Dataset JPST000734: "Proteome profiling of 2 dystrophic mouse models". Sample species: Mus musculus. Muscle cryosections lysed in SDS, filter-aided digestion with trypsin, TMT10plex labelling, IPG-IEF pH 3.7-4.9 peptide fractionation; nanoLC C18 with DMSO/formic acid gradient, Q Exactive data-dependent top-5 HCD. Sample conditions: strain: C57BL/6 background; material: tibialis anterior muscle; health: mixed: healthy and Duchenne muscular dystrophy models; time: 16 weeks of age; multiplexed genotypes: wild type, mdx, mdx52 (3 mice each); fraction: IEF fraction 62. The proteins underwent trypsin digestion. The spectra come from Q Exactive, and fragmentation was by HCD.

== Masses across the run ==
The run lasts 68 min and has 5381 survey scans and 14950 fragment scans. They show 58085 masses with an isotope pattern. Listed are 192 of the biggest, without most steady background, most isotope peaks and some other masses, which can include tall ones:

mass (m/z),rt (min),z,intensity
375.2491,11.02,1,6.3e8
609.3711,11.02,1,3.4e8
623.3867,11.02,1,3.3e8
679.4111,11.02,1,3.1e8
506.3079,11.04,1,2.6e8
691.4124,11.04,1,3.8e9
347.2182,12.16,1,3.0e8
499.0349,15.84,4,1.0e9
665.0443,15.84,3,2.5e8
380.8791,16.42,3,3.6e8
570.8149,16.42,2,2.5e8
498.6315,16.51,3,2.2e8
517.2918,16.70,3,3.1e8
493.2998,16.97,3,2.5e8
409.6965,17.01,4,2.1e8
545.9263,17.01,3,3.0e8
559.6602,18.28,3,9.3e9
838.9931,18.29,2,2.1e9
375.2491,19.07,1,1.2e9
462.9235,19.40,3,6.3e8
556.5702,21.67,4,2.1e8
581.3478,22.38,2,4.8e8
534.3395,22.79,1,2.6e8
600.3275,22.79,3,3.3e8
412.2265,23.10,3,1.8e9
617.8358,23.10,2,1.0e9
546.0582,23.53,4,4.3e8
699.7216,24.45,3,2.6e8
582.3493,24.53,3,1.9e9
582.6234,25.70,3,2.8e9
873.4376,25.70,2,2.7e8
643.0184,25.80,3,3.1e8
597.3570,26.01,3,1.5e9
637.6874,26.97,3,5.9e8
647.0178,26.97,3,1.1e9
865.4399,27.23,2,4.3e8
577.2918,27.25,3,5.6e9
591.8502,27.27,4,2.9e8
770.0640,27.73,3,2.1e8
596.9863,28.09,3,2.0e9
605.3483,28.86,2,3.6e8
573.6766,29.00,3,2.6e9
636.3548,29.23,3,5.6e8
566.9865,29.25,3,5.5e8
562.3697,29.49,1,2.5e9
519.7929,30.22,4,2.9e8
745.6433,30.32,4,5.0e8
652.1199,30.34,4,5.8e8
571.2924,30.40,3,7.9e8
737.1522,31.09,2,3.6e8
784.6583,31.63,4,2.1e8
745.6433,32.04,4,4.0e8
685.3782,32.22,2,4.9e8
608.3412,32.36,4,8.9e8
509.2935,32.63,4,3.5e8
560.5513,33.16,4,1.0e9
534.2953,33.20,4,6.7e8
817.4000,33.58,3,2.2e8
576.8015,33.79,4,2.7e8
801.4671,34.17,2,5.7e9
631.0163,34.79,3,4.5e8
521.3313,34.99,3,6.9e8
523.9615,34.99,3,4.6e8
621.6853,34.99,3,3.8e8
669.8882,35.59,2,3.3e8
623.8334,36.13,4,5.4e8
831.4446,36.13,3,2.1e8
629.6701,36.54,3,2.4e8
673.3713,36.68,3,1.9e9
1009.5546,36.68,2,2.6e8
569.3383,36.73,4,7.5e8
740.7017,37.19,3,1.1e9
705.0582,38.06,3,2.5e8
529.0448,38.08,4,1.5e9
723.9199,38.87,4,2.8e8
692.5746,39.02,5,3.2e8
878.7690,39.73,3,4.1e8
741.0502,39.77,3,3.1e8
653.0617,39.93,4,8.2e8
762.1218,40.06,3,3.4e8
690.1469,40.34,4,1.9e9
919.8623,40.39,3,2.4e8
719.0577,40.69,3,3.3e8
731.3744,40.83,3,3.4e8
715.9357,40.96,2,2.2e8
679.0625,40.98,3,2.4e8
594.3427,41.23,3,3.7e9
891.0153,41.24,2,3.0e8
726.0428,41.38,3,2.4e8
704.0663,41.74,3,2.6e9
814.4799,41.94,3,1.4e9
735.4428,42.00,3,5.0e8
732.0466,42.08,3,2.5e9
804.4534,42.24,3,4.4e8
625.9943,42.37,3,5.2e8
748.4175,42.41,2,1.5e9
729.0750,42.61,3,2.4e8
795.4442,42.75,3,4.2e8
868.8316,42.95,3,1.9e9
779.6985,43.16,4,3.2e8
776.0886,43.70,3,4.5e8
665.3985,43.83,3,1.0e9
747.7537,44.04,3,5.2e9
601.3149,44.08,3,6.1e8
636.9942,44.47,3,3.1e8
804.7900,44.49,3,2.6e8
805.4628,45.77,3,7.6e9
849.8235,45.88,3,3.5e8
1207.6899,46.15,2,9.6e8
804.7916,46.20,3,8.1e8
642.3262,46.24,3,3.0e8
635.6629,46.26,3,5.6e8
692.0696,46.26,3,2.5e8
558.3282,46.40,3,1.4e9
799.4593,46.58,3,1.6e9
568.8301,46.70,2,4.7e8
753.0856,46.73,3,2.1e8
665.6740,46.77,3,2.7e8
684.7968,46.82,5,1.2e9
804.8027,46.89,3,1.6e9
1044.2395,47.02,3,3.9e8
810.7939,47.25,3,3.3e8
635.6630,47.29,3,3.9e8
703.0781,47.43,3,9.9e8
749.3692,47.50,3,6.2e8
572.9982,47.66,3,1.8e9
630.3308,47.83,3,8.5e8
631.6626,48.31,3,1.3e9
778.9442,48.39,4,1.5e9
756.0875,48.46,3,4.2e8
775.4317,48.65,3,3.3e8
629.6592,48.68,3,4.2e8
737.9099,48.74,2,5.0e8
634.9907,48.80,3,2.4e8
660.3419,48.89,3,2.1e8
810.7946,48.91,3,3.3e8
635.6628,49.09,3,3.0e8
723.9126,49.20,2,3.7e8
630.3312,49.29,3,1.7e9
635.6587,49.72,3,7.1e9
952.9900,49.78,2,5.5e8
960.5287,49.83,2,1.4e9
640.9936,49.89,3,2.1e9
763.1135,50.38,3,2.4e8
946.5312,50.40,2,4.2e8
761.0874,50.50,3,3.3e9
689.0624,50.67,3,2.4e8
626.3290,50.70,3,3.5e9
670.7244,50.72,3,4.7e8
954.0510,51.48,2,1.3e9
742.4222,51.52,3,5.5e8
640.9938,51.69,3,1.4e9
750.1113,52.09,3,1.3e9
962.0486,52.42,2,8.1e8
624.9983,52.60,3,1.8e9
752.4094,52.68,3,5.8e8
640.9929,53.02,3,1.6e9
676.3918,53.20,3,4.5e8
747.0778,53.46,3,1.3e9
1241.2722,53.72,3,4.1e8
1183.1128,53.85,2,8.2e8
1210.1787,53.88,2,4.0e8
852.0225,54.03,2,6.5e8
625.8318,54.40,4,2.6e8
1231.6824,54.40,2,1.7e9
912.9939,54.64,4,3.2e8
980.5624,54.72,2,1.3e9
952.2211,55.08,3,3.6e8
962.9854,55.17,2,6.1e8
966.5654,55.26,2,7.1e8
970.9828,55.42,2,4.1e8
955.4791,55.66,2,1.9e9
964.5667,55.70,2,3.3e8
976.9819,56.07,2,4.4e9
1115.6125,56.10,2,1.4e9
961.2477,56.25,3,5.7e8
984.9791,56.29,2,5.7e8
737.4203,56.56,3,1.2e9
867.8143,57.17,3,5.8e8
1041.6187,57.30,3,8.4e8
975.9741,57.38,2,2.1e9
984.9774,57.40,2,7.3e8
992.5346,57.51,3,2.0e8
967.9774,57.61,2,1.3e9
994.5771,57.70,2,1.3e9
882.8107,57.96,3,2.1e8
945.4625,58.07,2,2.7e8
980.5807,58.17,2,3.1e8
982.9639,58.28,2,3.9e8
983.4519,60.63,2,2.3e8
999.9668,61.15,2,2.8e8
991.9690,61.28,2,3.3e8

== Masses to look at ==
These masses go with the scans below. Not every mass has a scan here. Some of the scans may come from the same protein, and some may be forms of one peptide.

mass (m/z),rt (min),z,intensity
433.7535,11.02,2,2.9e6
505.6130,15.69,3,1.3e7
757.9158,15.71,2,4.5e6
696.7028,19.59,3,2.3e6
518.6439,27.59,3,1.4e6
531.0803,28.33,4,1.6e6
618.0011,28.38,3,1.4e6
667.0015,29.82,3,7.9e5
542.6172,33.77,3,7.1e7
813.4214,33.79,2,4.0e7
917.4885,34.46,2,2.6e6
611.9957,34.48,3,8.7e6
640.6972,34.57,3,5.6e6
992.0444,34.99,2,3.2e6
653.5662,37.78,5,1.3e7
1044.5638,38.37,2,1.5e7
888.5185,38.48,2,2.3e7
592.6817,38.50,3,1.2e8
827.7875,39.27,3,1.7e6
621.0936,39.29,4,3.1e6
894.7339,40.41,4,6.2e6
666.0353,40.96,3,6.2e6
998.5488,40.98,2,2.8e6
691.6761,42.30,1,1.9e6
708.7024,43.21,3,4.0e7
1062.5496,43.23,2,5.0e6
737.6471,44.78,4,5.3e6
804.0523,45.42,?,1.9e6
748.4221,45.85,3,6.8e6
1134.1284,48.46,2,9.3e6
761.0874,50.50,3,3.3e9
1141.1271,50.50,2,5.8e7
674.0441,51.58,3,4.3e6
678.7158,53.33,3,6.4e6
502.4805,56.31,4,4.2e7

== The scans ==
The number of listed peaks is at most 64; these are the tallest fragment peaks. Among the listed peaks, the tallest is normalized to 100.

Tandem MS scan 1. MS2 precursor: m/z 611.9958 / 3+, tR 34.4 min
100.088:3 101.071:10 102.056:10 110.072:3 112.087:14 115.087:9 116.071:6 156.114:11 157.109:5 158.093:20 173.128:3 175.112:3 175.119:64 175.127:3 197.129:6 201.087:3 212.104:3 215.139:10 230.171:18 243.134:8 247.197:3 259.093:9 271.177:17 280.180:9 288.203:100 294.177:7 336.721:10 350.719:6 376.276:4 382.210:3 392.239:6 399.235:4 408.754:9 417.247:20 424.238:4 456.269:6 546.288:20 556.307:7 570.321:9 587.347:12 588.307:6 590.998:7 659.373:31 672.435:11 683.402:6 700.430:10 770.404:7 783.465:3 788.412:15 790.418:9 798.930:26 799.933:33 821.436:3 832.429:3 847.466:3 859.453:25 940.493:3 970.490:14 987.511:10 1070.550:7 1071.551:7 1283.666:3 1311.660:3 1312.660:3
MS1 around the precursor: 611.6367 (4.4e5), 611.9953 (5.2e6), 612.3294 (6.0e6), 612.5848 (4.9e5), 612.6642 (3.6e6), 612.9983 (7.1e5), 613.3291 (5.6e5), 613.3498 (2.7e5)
Ranked matches:
1. (tmt)-RANLM(diox)QAEIEELR - 85%
Protein: Myosin-4 (Myh4, Q5SX39)
Fragment matches:
Q immonium	101.071
E immonium	102.056
R-NH3 immonium	112.087
y1-H2O	157.109
y1-NH3	158.093
y1	175.119
internal-AE	201.087
internal-EI-CO	215.139
cleaved tag	230.171
internal-EI	243.134
internal-EE	259.093
y2-NH3	271.177
y2	288.203
y3-H2O	399.235
y3	417.247
b5++	424.238
y4	546.288
b8++	588.307
y5	659.373
y6-H2O	770.404
y6	788.412
b12-H2O++	821.436
b5	847.466
y7	859.453
y8-NH3	970.490
y8	987.511

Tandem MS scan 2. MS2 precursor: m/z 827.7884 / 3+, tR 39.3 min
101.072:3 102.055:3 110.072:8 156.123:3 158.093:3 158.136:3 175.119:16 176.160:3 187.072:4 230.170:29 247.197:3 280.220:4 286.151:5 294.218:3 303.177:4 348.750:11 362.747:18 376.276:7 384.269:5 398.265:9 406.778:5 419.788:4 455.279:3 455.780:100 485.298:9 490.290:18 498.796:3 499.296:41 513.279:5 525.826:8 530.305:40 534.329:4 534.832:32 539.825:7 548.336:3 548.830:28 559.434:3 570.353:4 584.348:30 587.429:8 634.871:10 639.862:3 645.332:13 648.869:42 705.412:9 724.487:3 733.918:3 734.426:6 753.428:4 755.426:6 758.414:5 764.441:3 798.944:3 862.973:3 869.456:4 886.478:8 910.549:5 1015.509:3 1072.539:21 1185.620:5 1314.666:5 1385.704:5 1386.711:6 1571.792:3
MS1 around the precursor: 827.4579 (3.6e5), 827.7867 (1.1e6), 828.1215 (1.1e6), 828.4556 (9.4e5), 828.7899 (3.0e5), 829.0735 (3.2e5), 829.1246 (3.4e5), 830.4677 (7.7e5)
Ranked matches:
1. (tmt)-K(tmt)HADSVAELGEQIDNLQR - 99%
Protein: Myosin-4 (Myh4, Q5SX39) (or a close relative)
Fragment matches:
Q immonium	101.072
E immonium	102.055
H immonium	110.072
y1-NH3	158.093
y1	175.119
internal-AD	187.072
cleaved tag	230.170
y2-NH3	286.151
b1++	294.218
y2	303.177
b2++	362.747
b3++	398.265
b4++	455.780
b5-H2O++	490.290
b5++	499.296
y4-NH3	513.279
y4	530.305
b6-H2O++	539.825
b6++	548.830
a1	559.434
b7++	584.348
b1	587.429
b8-H2O++	639.862
y5	645.332
b8++	648.869
b9++	705.412
b2	724.487
b10++	733.918
y6	758.414
y7-NH3	869.456
y7	886.478
b4	910.549
y8	1015.509
y9	1072.539
y10	1185.620
y11	1314.666
y12	1385.704
y12 isotope	1386.711
y14	1571.792

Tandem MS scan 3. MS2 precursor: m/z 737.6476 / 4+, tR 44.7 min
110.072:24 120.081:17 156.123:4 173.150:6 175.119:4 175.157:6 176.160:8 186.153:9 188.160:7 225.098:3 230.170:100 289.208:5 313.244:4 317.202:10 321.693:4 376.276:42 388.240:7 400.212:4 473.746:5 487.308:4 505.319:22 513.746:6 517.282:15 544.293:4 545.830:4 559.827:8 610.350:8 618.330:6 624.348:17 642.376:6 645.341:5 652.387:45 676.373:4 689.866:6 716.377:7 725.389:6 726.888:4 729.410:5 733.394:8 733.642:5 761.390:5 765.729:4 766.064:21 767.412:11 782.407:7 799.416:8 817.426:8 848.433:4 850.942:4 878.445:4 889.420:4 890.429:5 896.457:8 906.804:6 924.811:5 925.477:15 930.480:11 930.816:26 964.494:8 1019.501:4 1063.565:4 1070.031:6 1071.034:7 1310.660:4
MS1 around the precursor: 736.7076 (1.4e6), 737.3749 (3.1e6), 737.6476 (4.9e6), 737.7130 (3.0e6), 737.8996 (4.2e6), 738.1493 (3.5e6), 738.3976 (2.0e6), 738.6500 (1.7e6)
Ranked matches:
1. (tmt)-SAETE(me)K(tmt)EMANMK(tmt)EDFEK(tmt) - 90%
Protein: Myosin-4 (Myh4, Q5SX39)
Fragment matches:
F immonium	120.081
cleaved tag	230.170
a1	289.208
b1	317.202
y1	376.276
b2	388.240
y2-H2O	487.308
y2	505.319
b3	517.282
b6++	559.827
b4	618.330
b7++	624.348
y3	652.387
b8++	689.866
b9-H2O++	716.377
b9++	725.389
precursor-NH3++++	733.394
precursor-NH3++++ isotope	733.642
b5	761.390
b14+++	766.064
y4	767.412
b10++	782.407
y10++	850.942
y5-H2O	878.445
y5	896.457

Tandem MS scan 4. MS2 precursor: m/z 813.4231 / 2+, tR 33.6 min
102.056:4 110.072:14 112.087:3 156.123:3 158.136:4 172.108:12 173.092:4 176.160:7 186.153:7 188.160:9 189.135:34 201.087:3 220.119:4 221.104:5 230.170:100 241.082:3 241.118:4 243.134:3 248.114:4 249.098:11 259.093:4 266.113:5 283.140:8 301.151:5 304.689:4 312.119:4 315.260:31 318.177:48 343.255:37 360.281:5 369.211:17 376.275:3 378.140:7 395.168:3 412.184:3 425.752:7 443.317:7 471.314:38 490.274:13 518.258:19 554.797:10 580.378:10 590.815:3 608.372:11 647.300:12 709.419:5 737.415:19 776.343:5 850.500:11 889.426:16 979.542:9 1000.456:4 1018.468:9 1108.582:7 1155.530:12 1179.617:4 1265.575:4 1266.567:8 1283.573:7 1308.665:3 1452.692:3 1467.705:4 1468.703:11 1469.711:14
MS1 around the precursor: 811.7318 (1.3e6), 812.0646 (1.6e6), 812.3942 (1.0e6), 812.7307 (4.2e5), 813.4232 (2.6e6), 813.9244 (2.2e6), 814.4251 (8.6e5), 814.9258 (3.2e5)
Ranked matches:
1. (tmt)-IQHELEEAEER(me) - 40%
2. (tmt)-LQHELEEAEER(me) - 40%
3. (tmt)-IQHELEEAEE(me)R - 10%
Protein: Myosin-4 (Myh4, Q5SX39) (or a close relative)
Fragment matches under the best match:
E immonium	102.056
H immonium	110.072
y1-NH3	172.108
internal-EA-CO	173.092
y1	189.135
internal-EA	201.087
cleaved tag	230.170
internal-EE-H2O	241.082
internal-EL	243.134
internal-EE	259.093
y2-NH3	301.151
a1	315.260
y2	318.177
b1	343.255
internal-QHE	395.168
b5++	425.752
a2	443.317
b2	471.314
b6++	490.274
y4	518.258
b7++	554.797
a3	580.378
b3	608.372
y5	647.300
a4	709.419
b4	737.415
y6	776.343
b5	850.500
y7	889.426
b6	979.542
y8-H2O	1000.456
y8	1018.468
b7	1108.582
y9	1155.530
b8	1179.617
y10-H2O	1265.575
y10-NH3	1266.567
b9	1308.665

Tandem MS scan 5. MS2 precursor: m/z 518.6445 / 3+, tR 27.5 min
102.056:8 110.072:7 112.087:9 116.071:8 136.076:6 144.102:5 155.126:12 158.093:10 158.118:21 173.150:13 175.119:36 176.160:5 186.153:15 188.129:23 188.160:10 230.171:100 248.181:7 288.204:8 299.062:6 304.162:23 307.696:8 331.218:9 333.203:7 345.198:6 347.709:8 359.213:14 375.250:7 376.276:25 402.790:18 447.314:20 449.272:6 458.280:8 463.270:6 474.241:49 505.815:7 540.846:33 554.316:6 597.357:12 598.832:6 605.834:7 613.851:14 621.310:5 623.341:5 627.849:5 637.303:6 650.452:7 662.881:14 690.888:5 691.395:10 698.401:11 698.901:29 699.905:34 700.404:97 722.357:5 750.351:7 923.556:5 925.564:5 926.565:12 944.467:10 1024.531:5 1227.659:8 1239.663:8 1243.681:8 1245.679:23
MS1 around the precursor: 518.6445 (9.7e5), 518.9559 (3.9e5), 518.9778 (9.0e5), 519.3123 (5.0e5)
Ranked matches:
1. (tmt)-EDFEK(tmt)AK(tmt) - 99%
Protein: Myosin-4 (Myh4, Q5SX39)
Fragment matches:
E immonium	102.056
cleaved tag	230.171
a1	331.218
b1	359.213
y1	376.276
y3++	402.790
y2	447.314
b2	474.241
y5++	540.846
b3	621.310
a4	722.357
b4	750.351

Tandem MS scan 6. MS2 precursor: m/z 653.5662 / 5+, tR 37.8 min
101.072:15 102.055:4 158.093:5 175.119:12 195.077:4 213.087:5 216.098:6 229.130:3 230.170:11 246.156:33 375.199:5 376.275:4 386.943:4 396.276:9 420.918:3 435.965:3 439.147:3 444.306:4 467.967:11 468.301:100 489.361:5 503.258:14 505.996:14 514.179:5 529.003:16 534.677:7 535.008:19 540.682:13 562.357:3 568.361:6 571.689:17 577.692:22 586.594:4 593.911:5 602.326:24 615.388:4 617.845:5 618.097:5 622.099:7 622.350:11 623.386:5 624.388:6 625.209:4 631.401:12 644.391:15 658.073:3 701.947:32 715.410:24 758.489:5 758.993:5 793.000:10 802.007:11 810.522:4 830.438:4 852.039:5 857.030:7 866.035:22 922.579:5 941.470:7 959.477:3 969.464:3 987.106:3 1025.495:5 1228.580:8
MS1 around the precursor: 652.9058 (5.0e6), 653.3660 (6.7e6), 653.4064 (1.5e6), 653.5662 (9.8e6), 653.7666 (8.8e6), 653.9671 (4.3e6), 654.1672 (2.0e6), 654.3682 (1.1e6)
Ranked matches:
1. (tmt)-K(tmt)K(tmt)LETDISQIQGEM(ox)EDIVQEAR - 90%
Protein: Myosin-4 (Myh4, Q5SX39) (or a close relative)
Fragment matches:
Q immonium	101.072
E immonium	102.055
y1-NH3	158.093
y1	175.119
internal-SQ	216.098
y2-NH3	229.130
cleaved tag	230.170
y2	246.156
y3	375.199
b4+++	396.276
b6+++	468.301
y4	503.258
b7+++	505.996
b8+++	535.008
b9+++	577.692
b4++	593.911
y5	602.326
b10+++	615.388
b11+++	658.073
b6++	701.947
y6	715.410
b7++	758.489
b7++ isotope	758.993
b8-H2O++	793.000
b8++	802.007
y7	830.438
b9-H2O++	857.030
b9++	866.035
b10++	922.579
y8-H2O	941.470
y8	959.477
y11-CH4SO	1228.580

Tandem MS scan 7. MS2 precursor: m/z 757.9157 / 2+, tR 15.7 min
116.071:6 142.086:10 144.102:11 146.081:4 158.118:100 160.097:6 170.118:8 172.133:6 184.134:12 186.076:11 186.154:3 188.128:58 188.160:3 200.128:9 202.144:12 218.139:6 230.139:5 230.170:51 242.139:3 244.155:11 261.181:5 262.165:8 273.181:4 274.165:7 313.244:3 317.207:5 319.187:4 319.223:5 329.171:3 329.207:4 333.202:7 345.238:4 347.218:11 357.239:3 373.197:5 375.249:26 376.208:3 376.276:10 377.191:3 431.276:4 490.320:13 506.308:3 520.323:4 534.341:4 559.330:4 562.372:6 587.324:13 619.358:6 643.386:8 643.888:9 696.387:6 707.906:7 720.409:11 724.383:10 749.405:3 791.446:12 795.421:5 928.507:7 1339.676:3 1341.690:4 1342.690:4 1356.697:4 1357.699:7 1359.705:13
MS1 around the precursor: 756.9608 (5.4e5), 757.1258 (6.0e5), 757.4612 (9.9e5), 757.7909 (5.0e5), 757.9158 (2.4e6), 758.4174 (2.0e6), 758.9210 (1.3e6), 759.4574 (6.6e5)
Ranked matches:
1. (tmt)-EK(succ)HATENK(tmt) - 90%
Protein: Myosin-4 (Myh4, Q5SX39) (or a close relative)
Fragment matches:
cleaved tag	230.170
y1	376.276
y2	490.320
a2	559.330
b2	587.324
y3	619.358
a3	696.387
y4	720.409
b3	724.383
precursor-NH3++	749.405
y5	791.446
b4	795.421
y6	928.507

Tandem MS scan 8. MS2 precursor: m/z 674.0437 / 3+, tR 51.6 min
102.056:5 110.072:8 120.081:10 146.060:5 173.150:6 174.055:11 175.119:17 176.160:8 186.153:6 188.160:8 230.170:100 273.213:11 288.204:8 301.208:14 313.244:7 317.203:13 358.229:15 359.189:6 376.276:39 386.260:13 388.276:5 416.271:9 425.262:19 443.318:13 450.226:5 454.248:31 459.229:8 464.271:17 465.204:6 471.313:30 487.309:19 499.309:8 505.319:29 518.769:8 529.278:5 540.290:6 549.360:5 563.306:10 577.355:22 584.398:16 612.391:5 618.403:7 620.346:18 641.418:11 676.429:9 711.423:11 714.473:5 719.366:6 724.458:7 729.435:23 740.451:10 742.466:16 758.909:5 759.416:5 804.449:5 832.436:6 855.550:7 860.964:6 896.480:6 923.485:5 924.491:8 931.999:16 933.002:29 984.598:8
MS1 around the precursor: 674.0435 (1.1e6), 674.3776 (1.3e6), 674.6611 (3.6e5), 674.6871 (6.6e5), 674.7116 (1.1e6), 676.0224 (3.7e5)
Ranked matches:
1. (tmt)-AGLLGTLEEMRDEK(tmt) - 99%
Protein: Myosin-4 (Myh4, Q5SX39)
Fragment matches:
E immonium	102.056
cleaved tag	230.170
a1	273.213
b1	301.208
b2	358.229
y1	376.276
a3	443.318
y5++	454.248
b3	471.313
y2-H2O	487.309
y2	505.319
y6++	518.769
b4	584.398
y3	620.346
b5	641.418
a6	714.473
b6-H2O	724.458
b6	742.466
y4-NH3	759.416
b7	855.550
b8	984.598

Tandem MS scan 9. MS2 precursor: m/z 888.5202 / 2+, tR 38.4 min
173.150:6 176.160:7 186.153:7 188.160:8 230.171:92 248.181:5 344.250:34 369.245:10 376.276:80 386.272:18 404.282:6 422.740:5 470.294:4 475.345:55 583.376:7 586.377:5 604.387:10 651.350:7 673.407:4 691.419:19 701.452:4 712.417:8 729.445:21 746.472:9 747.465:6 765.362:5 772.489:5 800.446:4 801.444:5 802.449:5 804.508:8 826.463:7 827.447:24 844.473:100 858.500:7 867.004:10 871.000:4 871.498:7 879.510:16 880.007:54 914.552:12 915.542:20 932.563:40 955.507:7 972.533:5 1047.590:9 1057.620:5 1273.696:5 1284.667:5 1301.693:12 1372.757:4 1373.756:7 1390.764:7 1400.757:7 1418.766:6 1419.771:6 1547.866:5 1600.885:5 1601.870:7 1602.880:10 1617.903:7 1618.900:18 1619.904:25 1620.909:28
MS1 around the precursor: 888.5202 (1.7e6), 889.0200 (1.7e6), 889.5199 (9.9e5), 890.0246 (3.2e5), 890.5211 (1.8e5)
Ranked matches:
1. (tmt)-RTLEDQLSEVK(tmt) - 99%
Protein: Myosin-4 (Myh4, Q5SX39)
Fragment matches:
cleaved tag	230.171
y1	376.276
b1	386.272
b5++	422.740
b2-NH3	470.294
y2	475.345
b3-NH3	583.376
y3-H2O	586.377
y3	604.387
b9++	651.350
y4-H2O	673.407
y4	691.419
a4	701.452
b4-NH3	712.417
b4	729.445
y5	804.508
b5-H2O	826.463
b5-NH3	827.447
b5	844.473
precursor-H2O++	879.510
precursor-NH3++	880.007
y6-H2O	914.552
y6-NH3	915.542
y6	932.563
b6-NH3	955.507
b6	972.533
y7	1047.590
a9	1273.696
b9-NH3	1284.667
b9	1301.693
y10-H2O	1372.757
y10-H2O isotope	1373.756
y10	1390.764
b10	1400.757

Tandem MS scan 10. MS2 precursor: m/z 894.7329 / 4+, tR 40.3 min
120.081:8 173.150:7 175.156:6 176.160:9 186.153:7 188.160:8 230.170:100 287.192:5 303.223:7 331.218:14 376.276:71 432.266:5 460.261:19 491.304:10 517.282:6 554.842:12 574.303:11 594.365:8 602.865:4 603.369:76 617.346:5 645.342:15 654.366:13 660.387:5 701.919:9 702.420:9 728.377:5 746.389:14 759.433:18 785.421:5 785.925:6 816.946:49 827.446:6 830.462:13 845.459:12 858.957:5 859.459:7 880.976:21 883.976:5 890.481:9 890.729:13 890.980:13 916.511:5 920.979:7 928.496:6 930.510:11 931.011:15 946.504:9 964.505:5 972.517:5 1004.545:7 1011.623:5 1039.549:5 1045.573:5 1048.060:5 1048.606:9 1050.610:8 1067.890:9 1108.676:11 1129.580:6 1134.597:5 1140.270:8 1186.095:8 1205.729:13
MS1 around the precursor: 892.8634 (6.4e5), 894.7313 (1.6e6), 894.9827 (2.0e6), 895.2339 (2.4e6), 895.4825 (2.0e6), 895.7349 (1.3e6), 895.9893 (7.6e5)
Ranked matches:
1. (tmt)-TEGGATVTVK(tmt)DDQVFSM(diox)NPPK(tmt)YDK(tmt) - 85%
Protein: Myosin-4 (Myh4, Q5SX39)
Fragment matches:
F immonium	120.081
cleaved tag	230.170
a1	303.223
b1	331.218
y1	376.276
a2	432.266
b2	460.261
y2	491.304
b3	517.282
y5++	554.842
b4	574.303
y6-H2O++	594.365
y6++	603.369
a5	617.346
b5	645.342
y3	654.366
y7++	660.387
b10++	701.919
b10++ isotope	702.420
b6-H2O	728.377
b6	746.389
b11++	759.433
y9++	785.421
y9++ isotope	785.925
b12++	816.946
b7-H2O	827.446
internal-PPK(tmt)YD	830.462
b7	845.459
y10++	858.957
y10++ isotope	859.459
b13++	880.976
precursor-NH3++++	890.481
precursor-NH3++++ isotope	890.729
precursor-NH3++++ 2nd isotope	890.980
b8-H2O	928.496
b14++	930.510
b14++ isotope	931.011
b8	946.504
y12++	972.517
y4	1011.623
y22+++	1039.549
b9	1045.573
y5	1108.676
b18++	1186.095
y6	1205.729

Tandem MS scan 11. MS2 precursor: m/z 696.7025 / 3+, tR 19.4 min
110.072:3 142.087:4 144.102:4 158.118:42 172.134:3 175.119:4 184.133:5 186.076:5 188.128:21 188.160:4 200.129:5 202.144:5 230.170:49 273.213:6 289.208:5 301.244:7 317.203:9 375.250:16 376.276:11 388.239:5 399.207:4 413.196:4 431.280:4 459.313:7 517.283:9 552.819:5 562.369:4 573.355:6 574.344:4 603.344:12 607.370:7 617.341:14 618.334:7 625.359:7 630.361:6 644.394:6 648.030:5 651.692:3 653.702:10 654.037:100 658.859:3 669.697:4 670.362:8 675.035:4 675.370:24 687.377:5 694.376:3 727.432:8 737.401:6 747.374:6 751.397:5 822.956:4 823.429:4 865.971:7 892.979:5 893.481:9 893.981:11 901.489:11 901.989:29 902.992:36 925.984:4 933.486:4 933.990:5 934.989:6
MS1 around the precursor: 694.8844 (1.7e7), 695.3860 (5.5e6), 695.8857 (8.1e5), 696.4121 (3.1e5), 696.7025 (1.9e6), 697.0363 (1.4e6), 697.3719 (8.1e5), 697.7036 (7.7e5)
Against scan 3, the neutral mass is about 859.48 Da lighter. Shared peaks include scan 3's b1, b2, b3, b4 and y1.
Ranked matches:
1. (tmt)-SAETEK(tmt)EM(ox)ANM(ox)K(tmt) - 90%
Protein: Myosin-4 (Myh4, Q5SX39) (or a close relative)
Fragment matches:
cleaved tag	230.170
a1	289.208
b1	317.203
y1	376.276
b2	388.239
y2-CH4SO	459.313
b3	517.283
b6++	552.819
y3-CH4SO	573.355
b7++	617.341
b4	618.334
y4-CH4SO	644.394
precursor-CH4SO+++	675.370
b5	747.374

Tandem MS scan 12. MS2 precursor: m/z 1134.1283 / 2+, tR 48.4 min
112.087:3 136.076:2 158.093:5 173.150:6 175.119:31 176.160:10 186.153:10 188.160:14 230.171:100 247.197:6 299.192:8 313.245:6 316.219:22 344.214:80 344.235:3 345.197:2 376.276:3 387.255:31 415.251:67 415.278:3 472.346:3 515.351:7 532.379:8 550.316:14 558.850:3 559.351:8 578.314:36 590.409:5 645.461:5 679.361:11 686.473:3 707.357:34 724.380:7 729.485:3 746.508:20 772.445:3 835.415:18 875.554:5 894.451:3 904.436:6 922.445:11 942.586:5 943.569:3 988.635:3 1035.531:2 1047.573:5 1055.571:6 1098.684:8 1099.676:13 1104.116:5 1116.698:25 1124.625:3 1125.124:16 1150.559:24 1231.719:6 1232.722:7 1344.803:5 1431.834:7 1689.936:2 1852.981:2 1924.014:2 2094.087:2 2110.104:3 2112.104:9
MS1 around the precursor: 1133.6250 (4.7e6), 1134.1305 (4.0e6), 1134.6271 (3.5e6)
Ranked matches:
1. (tmt)-NAYEESLDQLETLK(tmt)R - 90%
Protein: Myosin-4 (Myh4, Q5SX39) (or a close relative)
Fragment matches:
R-NH3 immonium	112.087
Y immonium	136.076
y1-NH3	158.093
y1	175.119
cleaved tag	230.171
a1	316.219
b1	344.214
a2	387.255
b2	415.251
y2-NH3	515.351
y2	532.379
a3	550.316
y7++	558.850
b3	578.314
y3	645.461
a4	679.361
b4	707.357
y4-NH3	729.485
y4	746.508
y5	875.554
y6	988.635
y7-H2O	1098.684
y7-NH3	1099.676
y7	1116.698
y8	1231.719
y8 isotope	1232.722
y9	1344.803
y10	1431.834
y12	1689.936
y13	1852.981
y14	1924.014

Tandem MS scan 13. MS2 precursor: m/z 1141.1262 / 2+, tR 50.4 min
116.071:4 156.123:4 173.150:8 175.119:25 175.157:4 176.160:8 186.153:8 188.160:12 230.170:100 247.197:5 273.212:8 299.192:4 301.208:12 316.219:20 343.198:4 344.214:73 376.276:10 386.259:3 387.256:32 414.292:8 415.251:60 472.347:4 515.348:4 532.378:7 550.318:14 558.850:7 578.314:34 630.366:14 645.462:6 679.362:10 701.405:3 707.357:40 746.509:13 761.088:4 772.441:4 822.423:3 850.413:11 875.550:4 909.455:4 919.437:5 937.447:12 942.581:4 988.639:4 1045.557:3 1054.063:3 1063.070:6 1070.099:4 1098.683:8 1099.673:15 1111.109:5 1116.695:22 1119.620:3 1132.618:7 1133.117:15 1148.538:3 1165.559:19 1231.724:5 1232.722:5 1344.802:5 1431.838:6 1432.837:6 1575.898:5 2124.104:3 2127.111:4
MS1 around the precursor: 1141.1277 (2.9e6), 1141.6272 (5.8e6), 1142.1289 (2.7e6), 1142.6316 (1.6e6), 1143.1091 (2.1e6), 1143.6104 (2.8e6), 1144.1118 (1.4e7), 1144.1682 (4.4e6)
Compared with scan 12, this peptide measures about 14.00 Da heavier. Shared peaks include scan 12's y4, y5, y6, y7, y7++, y8, y9 and y10.
Ranked matches:
1. (tmt)-NAYEE(me)SLDQLETLK(tmt)R - 90%
Protein: Myosin-4 (Myh4, Q5SX39) (or a close relative)
Fragment matches:
y1	175.119
cleaved tag	230.170
a1	316.219
b1	344.214
a2	387.256
b2	415.251
y2-NH3	515.348
y2	532.378
a3	550.318
y7++	558.850
b3	578.314
y3	645.462
a4	679.362
b4	707.357
y4	746.509
a5	822.423
b5	850.413
y5	875.550
a6	909.455
b6-H2O	919.437
b6	937.447
y6	988.639
b14-NH3++	1045.557
b14++	1054.063
y7-H2O	1098.683
y7-NH3	1099.673
y7	1116.695
precursor-NH3++	1132.618
precursor-NH3++ isotope	1133.117
b8-NH3	1148.538
b8	1165.559
y8	1231.724
y8 isotope	1232.722
y9	1344.802
y10	1431.838
y10 isotope	1432.837

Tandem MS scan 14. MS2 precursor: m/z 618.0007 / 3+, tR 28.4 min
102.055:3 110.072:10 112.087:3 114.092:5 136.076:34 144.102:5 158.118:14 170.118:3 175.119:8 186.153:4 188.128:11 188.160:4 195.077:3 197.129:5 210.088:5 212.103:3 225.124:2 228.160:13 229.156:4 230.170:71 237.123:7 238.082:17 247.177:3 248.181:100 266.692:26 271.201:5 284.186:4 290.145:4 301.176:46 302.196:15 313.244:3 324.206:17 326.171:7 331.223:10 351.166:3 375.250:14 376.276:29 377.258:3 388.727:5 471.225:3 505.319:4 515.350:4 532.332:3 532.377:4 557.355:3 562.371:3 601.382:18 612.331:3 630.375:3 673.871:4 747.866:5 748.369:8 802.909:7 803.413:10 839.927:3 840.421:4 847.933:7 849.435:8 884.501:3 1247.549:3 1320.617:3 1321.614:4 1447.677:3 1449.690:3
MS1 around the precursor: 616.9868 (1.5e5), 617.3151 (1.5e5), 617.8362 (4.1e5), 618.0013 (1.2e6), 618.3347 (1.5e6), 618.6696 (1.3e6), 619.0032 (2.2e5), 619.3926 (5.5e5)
Ranked matches: not identified

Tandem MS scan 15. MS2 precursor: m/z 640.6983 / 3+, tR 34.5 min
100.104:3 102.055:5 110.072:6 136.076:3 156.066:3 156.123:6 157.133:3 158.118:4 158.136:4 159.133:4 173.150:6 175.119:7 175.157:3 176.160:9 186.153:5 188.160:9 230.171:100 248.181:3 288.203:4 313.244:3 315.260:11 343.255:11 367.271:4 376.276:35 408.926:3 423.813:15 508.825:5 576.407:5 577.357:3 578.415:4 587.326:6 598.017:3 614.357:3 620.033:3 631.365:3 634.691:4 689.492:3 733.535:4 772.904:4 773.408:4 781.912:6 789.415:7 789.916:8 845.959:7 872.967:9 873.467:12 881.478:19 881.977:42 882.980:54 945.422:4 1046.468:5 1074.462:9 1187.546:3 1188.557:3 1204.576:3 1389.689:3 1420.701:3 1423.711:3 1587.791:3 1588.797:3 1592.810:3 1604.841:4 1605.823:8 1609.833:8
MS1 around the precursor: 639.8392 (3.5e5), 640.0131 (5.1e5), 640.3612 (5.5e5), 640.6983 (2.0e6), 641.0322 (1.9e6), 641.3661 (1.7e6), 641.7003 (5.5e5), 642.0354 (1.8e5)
Ranked matches:
1. (tmt)-LEDEC(cam)S(-h2o)ELK(tmt)K(tmt) - 55%
2. (tmt)-LEDE(-h2o)C(cam)SELK(tmt)K(tmt) - 20%
3. (tmt)-LEDEC(cam)SE(-h2o)LK(tmt)K(tmt) - 10%
These differ only in where the modification sits.
Protein: Myosin-4 (Myh4, Q5SX39) (or a close relative)
Fragment matches under the best match:
E immonium	102.055
cleaved tag	230.171
a1	315.260
b1	343.255
y2++	367.271
y1	376.276
y3++	423.813
b3	587.326
precursor-H2O+++	634.691
y2	733.535
b9++	772.904
b9++ isotope	773.408
y9++	789.415
y9++ isotope	789.916
b6	945.422
a7	1046.468
b7	1074.462
b8	1187.546
b8 isotope	1188.557

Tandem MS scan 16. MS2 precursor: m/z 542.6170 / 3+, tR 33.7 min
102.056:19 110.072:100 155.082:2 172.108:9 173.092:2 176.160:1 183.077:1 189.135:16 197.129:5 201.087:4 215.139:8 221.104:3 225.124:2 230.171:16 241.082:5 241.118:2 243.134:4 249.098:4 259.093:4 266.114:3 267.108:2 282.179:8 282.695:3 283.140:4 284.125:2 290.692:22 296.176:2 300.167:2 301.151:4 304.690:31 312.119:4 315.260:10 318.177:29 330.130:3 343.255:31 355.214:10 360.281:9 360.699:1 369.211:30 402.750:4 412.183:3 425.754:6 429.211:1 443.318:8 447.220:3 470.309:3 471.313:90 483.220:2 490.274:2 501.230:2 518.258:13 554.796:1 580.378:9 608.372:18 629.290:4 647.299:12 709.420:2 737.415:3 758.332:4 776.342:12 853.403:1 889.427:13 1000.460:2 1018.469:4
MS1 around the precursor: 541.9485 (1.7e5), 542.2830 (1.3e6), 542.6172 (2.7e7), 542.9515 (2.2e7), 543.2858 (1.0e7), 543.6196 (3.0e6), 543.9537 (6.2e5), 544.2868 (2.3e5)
Ranked matches:
1. (tmt)-IQHELEEAEER(me) - 40%
2. (tmt)-LQHELEEAEER(me) - 40%
3. (tmt)-IQHELEEAEE(me)R - 10%
Protein: Myosin-4 (Myh4, Q5SX39) (or a close relative)
Fragment matches under the best match:
E immonium	102.056
H immonium	110.072
y1-NH3	172.108
internal-EA-CO	173.092
internal-EA-H2O	183.077
y1	189.135
internal-EA	201.087
internal-EL-CO	215.139
internal-EL-H2O	225.124
cleaved tag	230.171
internal-EE-H2O	241.082
internal-EL	243.134
internal-HE-H2O	249.098
internal-EE	259.093
internal-HE	267.108
b3-NH3++	296.176
y2-H2O	300.167
y2-NH3	301.151
b3++	304.690
internal-EEA-H2O	312.119
a1	315.260
y2	318.177
internal-EEA	330.130
b1	343.255
b4-NH3++	360.699
b4++	369.211
b5++	425.754
y3-H2O	429.211
a2	443.318
y3	447.220
b2	471.313
b6++	490.274
y4-NH3	501.230
y4	518.258
b7++	554.796
a3	580.378
b3	608.372
y5-H2O	629.290
y5	647.299
a4	709.420
b4	737.415
y6-H2O	758.332
y6	776.342
y7	889.427
y8-H2O	1000.460
y8	1018.469

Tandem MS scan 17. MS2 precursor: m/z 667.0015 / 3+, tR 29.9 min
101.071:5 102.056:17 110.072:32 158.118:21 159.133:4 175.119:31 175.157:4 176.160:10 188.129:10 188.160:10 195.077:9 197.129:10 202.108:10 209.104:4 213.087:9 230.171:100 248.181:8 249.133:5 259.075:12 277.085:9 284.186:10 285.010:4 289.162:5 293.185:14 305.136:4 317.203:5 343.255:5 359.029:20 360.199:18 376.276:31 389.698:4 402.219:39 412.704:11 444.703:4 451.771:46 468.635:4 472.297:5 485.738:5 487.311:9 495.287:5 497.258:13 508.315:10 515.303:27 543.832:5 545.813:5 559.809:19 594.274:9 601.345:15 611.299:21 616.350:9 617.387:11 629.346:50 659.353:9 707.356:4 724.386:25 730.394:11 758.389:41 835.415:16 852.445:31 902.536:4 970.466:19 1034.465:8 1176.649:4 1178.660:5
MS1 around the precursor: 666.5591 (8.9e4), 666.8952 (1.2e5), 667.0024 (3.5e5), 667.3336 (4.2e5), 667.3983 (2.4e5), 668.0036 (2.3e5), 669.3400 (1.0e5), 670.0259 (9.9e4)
Ranked matches:
1. (tmt)-GDLNEM(ox)EIQLNHANR - 99%
Protein: Myosin-4 (Myh4, Q5SX39) (or a close relative)
Fragment matches:
Q immonium	101.071
E immonium	102.056
H immonium	110.072
y1	175.119
internal-HA	209.104
cleaved tag	230.171
y4++	249.133
internal-EM(ox)-H2O	259.075
internal-EM(ox)	277.085
y2	289.162
y3	360.199
b2	402.219
a3	487.311
y4	497.258
b3	515.303
y5-NH3	594.274
y5	611.299
b4	629.346
y6-NH3	707.356
y6	724.386
a5	730.394
b5	758.389
y7-NH3	835.415
y7	852.445
b7-CH4SO	970.466
b7	1034.465

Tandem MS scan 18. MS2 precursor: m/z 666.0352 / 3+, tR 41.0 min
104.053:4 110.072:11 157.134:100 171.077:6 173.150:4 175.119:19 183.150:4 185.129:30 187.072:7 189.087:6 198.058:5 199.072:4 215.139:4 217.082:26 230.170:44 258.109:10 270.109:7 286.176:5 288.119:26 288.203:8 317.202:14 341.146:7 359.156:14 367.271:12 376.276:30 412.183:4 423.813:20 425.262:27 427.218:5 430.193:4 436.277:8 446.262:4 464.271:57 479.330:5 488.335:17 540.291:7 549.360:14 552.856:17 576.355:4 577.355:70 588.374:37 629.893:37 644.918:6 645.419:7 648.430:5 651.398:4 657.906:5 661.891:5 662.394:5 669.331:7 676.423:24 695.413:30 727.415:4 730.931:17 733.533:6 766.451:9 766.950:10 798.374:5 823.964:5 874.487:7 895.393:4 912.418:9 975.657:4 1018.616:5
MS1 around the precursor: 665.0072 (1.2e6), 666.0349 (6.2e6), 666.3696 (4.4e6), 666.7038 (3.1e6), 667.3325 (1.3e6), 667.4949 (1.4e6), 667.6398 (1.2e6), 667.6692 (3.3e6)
Ranked matches:
1. AITDAAMM(ox)AEELK(tmt)K(tmt) - 90%
2. AITDAAM(ox)MAEELK(tmt)K(tmt) - 5%
These differ only in where the modification sits.
Protein: Myosin-4 (Myh4, Q5SX39) (or a close relative)
Fragment matches under the best match:
M immonium	104.053
a2	157.134
b2	185.129
cleaved tag	230.170
internal-DAA	258.109
internal-TDA-H2O	270.109
b3	286.176
internal-TDA	288.119
internal-TDAA	359.156
y2++	367.271
y1	376.276
y3++	423.813
y4-H2O++	479.330
y4++	488.335
y5++	552.856
y6++	588.374
y7-CH4SO++	629.893
y7++	661.891
y7++ isotope	662.394
y8-CH4SO++	695.413
y8++	727.415
y2	733.533
y4	975.657

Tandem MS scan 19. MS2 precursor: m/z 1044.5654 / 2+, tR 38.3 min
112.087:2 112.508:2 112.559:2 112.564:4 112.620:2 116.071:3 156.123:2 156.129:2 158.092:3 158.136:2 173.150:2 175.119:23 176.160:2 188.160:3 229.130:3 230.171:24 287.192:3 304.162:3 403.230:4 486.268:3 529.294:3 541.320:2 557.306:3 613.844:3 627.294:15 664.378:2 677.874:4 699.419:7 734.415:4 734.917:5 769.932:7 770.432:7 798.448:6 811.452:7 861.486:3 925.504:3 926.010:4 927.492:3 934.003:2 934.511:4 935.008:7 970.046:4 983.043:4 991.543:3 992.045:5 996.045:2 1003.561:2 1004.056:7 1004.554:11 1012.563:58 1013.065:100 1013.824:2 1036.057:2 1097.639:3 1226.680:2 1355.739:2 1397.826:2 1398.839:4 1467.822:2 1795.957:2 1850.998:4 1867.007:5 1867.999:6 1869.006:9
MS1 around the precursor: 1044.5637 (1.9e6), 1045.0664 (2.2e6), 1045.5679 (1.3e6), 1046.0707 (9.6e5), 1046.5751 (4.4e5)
Ranked matches:
1. (tmt)-GQD(-h2o)DLK(tmt)EQLAM(ox)VER - 45%
2. (tmt)-GQDD(-h2o)LK(tmt)EQLAM(ox)VER - 45%
These differ only in where the modification sits.
Protein: Myosin-4 (Myh4, Q5SX39)
Fragment matches under the best match:
R-NH3 immonium	112.087
y1-NH3	158.092
y1	175.119
cleaved tag	230.171
b1	287.192
y2	304.162
y3	403.230
y4-CH4SO	486.268
y5-CH4SO	557.306
b7++	613.844
b4	627.294
b8++	677.874
b9++	734.415
b9++ isotope	734.917
b10++	769.932
b10++ isotope	770.432
y7-CH4SO	798.448
y8-CH4SO	927.492
precursor-CH4SO++	1012.563
precursor-CH4SO++ isotope	1013.065
precursor-NH3++	1036.057
b6	1097.639
b7	1226.680
y10-CH4SO	1397.826
b9	1467.822

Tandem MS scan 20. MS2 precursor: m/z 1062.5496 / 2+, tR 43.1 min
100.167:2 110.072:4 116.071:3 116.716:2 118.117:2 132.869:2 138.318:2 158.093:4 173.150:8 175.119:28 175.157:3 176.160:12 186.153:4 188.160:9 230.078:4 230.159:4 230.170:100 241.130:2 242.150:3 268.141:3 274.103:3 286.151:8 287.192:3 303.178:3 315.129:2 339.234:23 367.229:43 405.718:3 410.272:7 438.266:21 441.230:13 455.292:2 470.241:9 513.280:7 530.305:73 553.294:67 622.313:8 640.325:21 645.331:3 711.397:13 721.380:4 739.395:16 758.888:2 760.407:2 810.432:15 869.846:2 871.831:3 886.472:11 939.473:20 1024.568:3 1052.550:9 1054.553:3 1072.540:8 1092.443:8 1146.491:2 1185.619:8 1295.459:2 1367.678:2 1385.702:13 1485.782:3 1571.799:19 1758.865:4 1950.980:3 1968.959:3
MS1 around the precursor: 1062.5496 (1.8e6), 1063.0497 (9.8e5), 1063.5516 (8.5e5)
Relative to scan 2, this peptide measures about 357.26 Da lighter. The peaks in common include scan 2's y2, y4, y5, y7, y9, y10, y12 and y14. Shifted by that mass: scan 2's b2 to 367.229 (b1 here), b4 to 553.294 (b3 here).
Ranked matches:
1. (tmt)-HADSVAELGEQIDNLQR - 99%
Protein: Myosin-4 (Myh4, Q5SX39) (or a close relative)
Fragment matches:
H immonium	110.072
y1-NH3	158.093
y1	175.119
internal-DN	230.078
cleaved tag	230.170
internal-QI	242.150
internal-ADS	274.103
y2-NH3	286.151
y2	303.178
internal-GEQ	315.129
a1	339.234
b1	367.229
a2	410.272
b2	438.266
y4-NH3	513.280
y4	530.305
b3	553.294
b4-H2O	622.313
b4	640.325
y5	645.331
a5	711.397
b5-H2O	721.380
b5	739.395
b6	810.432
y7	886.472
b7	939.473
a8	1024.568
b8	1052.550
y9	1072.540
y10	1185.619
y12	1385.702
y14	1571.799

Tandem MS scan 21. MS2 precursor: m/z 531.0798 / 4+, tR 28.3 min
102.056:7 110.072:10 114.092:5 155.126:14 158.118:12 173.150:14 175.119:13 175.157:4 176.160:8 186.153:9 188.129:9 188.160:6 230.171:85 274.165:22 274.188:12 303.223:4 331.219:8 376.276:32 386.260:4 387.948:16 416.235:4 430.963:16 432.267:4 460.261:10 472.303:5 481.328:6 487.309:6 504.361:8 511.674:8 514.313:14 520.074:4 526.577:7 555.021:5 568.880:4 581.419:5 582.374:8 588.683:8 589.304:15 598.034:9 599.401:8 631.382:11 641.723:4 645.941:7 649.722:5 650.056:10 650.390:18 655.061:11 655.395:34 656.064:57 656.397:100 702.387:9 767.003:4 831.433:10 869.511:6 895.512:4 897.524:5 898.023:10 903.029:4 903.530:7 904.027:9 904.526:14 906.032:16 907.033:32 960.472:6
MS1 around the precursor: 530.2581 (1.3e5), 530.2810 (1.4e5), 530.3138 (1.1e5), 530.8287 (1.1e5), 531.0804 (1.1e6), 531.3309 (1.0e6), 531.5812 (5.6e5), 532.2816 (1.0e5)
Ranked matches:
1. (tmt)-TEELEEAK(tmt)K(tmt)K(tmt) - 99%
Protein: Myosin-4 (Myh4, Q5SX39) (or a close relative)
Fragment matches:
E immonium	102.056
cleaved tag	230.171
a1	303.223
b1	331.219
y1	376.276
y4+++	387.948
y5+++	430.963
a2	432.267
b2	460.261
y7+++	511.674
precursor-H2O++++	526.577
y4++	581.419
b3	589.304
y5++	645.941
b4	702.387
y7++	767.003
b5	831.433
b6	960.472

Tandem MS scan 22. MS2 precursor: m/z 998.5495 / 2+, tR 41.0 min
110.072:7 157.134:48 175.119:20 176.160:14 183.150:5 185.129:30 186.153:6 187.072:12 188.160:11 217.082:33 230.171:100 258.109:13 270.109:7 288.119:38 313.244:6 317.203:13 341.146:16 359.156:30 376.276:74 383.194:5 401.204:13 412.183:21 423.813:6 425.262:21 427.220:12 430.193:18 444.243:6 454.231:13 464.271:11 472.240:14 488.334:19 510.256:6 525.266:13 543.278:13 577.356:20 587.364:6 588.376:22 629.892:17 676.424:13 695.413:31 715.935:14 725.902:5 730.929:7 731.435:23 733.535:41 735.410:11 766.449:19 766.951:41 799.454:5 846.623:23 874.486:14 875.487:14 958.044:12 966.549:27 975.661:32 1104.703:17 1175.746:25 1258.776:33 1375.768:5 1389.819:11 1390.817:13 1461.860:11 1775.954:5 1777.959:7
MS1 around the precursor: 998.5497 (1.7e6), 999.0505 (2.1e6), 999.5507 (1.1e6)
The same neutral mass as scan 18, in a different charge state and at about the same time. The peaks in common include that scan's b2, y1, y2 and y4.
Ranked matches:
1. AITDAAMM(ox)AEELK(tmt)K(tmt) - 75%
2. AITDAAM(ox)MAEELK(tmt)K(tmt) - 25%
These differ only in where the modification sits.
Protein: Myosin-4 (Myh4, Q5SX39) (or a close relative)
Fragment matches under the best match:
a2	157.134
b2	185.129
cleaved tag	230.171
internal-DAA	258.109
internal-TDA-H2O	270.109
internal-TDA	288.119
internal-TDAA	359.156
y1	376.276
b4-H2O	383.194
b4	401.204
a5	444.243
b5-H2O	454.231
b5	472.240
b6-H2O	525.266
b6	543.278
y2	733.535
y3	846.623
precursor-CH4SO++	966.549
y4	975.661
y5	1104.703
y6	1175.746
y7-CH4SO	1258.776
y8-CH4SO	1389.819
y8-CH4SO isotope	1390.817

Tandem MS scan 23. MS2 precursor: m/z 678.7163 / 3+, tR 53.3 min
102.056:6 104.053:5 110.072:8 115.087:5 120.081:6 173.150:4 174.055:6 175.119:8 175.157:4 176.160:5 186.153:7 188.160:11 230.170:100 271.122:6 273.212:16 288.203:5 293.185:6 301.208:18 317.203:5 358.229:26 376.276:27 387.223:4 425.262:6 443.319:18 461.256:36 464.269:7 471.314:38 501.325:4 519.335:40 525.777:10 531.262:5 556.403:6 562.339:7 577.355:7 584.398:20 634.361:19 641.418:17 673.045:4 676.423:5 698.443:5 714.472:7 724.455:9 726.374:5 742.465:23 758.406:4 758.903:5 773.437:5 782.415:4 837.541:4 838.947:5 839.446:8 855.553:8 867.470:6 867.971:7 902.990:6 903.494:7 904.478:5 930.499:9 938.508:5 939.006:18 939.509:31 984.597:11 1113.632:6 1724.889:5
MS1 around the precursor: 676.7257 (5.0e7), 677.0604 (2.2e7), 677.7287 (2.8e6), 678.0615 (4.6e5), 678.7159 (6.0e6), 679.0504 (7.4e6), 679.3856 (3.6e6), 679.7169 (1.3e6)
Compared with scan 8, the neutral mass is about 14.02 Da heavier. Shared peaks include that scan's b2, b3, b4, b5, b6, b7, b8 and y1. Moved by the same mass, divided by the ion's charge: scan 8's y2 to 519.335, y3 to 634.361, y5++ to 461.256, y6++ to 525.777.
Ranked matches:
1. (tmt)-AGLLGTLEEMRDE(me)K(tmt) - 90%
Protein: Myosin-4 (Myh4, Q5SX39)
Fragment matches:
E immonium	102.056
M immonium	104.053
cleaved tag	230.170
a1	273.212
b1	301.208
b2	358.229
y1	376.276
y4-NH3++	387.223
a3	443.319
y5++	461.256
b3	471.314
y2-H2O	501.325
y2	519.335
y6++	525.777
a4	556.403
b4	584.398
y3	634.361
b5	641.418
precursor-NH3+++	673.045
a6	714.472
b6-H2O	724.455
b6	742.465
b12++	758.406
b12++ isotope	758.903
y4-NH3	773.437
y11++	782.415
b7-H2O	837.541
b7	855.553
y13++	867.470
y13++ isotope	867.971
y5-H2O	903.494
y5-NH3	904.478
b8	984.597
b9	1113.632

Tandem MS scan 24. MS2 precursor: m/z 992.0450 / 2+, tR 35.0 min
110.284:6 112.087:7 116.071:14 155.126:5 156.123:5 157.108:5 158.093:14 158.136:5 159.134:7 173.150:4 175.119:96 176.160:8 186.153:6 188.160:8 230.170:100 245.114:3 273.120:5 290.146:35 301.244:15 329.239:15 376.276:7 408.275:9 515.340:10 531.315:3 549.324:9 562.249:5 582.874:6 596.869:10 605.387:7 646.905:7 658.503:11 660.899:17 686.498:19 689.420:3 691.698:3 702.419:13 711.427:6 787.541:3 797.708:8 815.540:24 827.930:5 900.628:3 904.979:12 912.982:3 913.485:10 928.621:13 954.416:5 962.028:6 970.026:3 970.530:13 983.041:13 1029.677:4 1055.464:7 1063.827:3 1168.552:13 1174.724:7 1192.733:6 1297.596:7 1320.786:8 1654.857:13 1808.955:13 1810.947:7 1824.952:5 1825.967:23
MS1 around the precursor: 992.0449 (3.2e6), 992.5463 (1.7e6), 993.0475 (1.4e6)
Ranked matches:
1. (tmt)-VK(tmt)ELTYQTE(me)EDR - 45%
2. (tmt)-VK(tmt)ELTYQTEE(me)DR - 45%
These differ only in where the modification sits.
Protein: Myosin-4 (Myh4, Q5SX39) (or a close relative)
Fragment matches under the best match:
R-NH3 immonium	112.087
y1-H2O	157.108
y1-NH3	158.093
y1	175.119
cleaved tag	230.170
internal-TE(me)	245.114
y2-NH3	273.120
y2	290.146
a1	301.244
b1	329.239
y4	562.249
b6++	596.869
a2	658.503
b7++	660.899
b2	686.498
b8-H2O++	702.419
b8++	711.427
a3	787.541
b3	815.540
y11++	827.930
a4	900.628
b11++	904.979
b4	928.621
y7	954.416
precursor-H2O++	983.041
b5	1029.677
y8	1055.464
y9	1168.552
b6-H2O	1174.724
b6	1192.733
y10	1297.596
b7	1320.786
y11	1654.857
b11	1808.955

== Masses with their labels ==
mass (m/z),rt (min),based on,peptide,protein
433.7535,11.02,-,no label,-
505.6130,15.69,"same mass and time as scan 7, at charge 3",(tmt)-EK(succ)HATENK(tmt),Myh4 (or a close relative)
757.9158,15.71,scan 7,(tmt)-EK(succ)HATENK(tmt),Myh4 (or a close relative)
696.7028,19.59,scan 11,(tmt)-SAETEK(tmt)EM(ox)ANM(ox)K(tmt),Myh4 (or a close relative)
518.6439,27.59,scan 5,(tmt)-EDFEK(tmt)AK(tmt),Myh4
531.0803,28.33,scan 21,(tmt)-TEELEEAK(tmt)K(tmt)K(tmt),Myh4 (or a close relative)
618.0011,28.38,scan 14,no label,-
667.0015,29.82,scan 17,(tmt)-GDLNEM(ox)EIQLNHANR,Myh4 (or a close relative)
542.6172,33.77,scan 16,(tmt)-IQHELEEAEER(me) (site uncertain),Myh4 (or a close relative)
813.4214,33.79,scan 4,(tmt)-IQHELEEAEER(me) (site uncertain),Myh4 (or a close relative)
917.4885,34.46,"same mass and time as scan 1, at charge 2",(tmt)-RANLM(diox)QAEIEELR,Myh4
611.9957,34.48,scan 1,(tmt)-RANLM(diox)QAEIEELR,Myh4
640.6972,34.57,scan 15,(tmt)-LEDEC(cam)S(-h2o)ELK(tmt)K(tmt) (site uncertain),Myh4 (or a close relative)
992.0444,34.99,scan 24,(tmt)-VK(tmt)ELTYQTE(me)EDR (site uncertain),Myh4 (or a close relative)
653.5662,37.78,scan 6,(tmt)-K(tmt)K(tmt)LETDISQIQGEM(ox)EDIVQEAR,Myh4 (or a close relative)
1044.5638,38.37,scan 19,(tmt)-GQD(-h2o)DLK(tmt)EQLAM(ox)VER (site uncertain),Myh4
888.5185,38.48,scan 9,(tmt)-RTLEDQLSEVK(tmt),Myh4
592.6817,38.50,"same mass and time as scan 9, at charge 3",(tmt)-RTLEDQLSEVK(tmt),Myh4
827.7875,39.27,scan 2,(tmt)-K(tmt)HADSVAELGEQIDNLQR,Myh4 (or a close relative)
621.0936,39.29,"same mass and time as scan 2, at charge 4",(tmt)-K(tmt)HADSVAELGEQIDNLQR,Myh4 (or a close relative)
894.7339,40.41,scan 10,(tmt)-TEGGATVTVK(tmt)DDQVFSM(diox)NPPK(tmt)YDK(tmt),Myh4
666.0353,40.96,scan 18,AITDAAMM(ox)AEELK(tmt)K(tmt) (site uncertain),Myh4 (or a close relative)
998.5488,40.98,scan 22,AITDAAMM(ox)AEELK(tmt)K(tmt) (site uncertain),Myh4 (or a close relative)
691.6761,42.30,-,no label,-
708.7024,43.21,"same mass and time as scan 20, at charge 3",(tmt)-HADSVAELGEQIDNLQR,Myh4 (or a close relative)
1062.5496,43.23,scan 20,(tmt)-HADSVAELGEQIDNLQR,Myh4 (or a close relative)
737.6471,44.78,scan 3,(tmt)-SAETE(me)K(tmt)EMANMK(tmt)EDFEK(tmt),Myh4
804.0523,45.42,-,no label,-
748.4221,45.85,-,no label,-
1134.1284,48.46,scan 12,(tmt)-NAYEESLDQLETLK(tmt)R,Myh4 (or a close relative)
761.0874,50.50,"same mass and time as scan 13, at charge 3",(tmt)-NAYEE(me)SLDQLETLK(tmt)R,Myh4 (or a close relative)
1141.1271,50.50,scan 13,(tmt)-NAYEE(me)SLDQLETLK(tmt)R,Myh4 (or a close relative)
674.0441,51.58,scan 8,(tmt)-AGLLGTLEEMRDEK(tmt),Myh4
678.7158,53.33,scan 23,(tmt)-AGLLGTLEEMRDE(me)K(tmt),Myh4
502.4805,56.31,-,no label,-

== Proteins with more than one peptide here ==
- Scans 1, 2, 3, 4, 5, 6, 7, 8, 9, 10, 11, 12, 13, 15, 16, 17, 18, 19, 20, 21, 22, 23 and 24: 19 peptides of Myosin-4 (Myh4, Q5SX39). These scans cover residues 64-87, 771-784, 846-864, 947-956, 971-978, 1199-1216, 1254-1264, 1387-1396, 1490-1504, 1624-1638, 1667-1693, 1732-1753, 1762-1775, 1851-1862 and 1903-1913 of its 1939 residues. 12 of the peptides could also come from a close relative.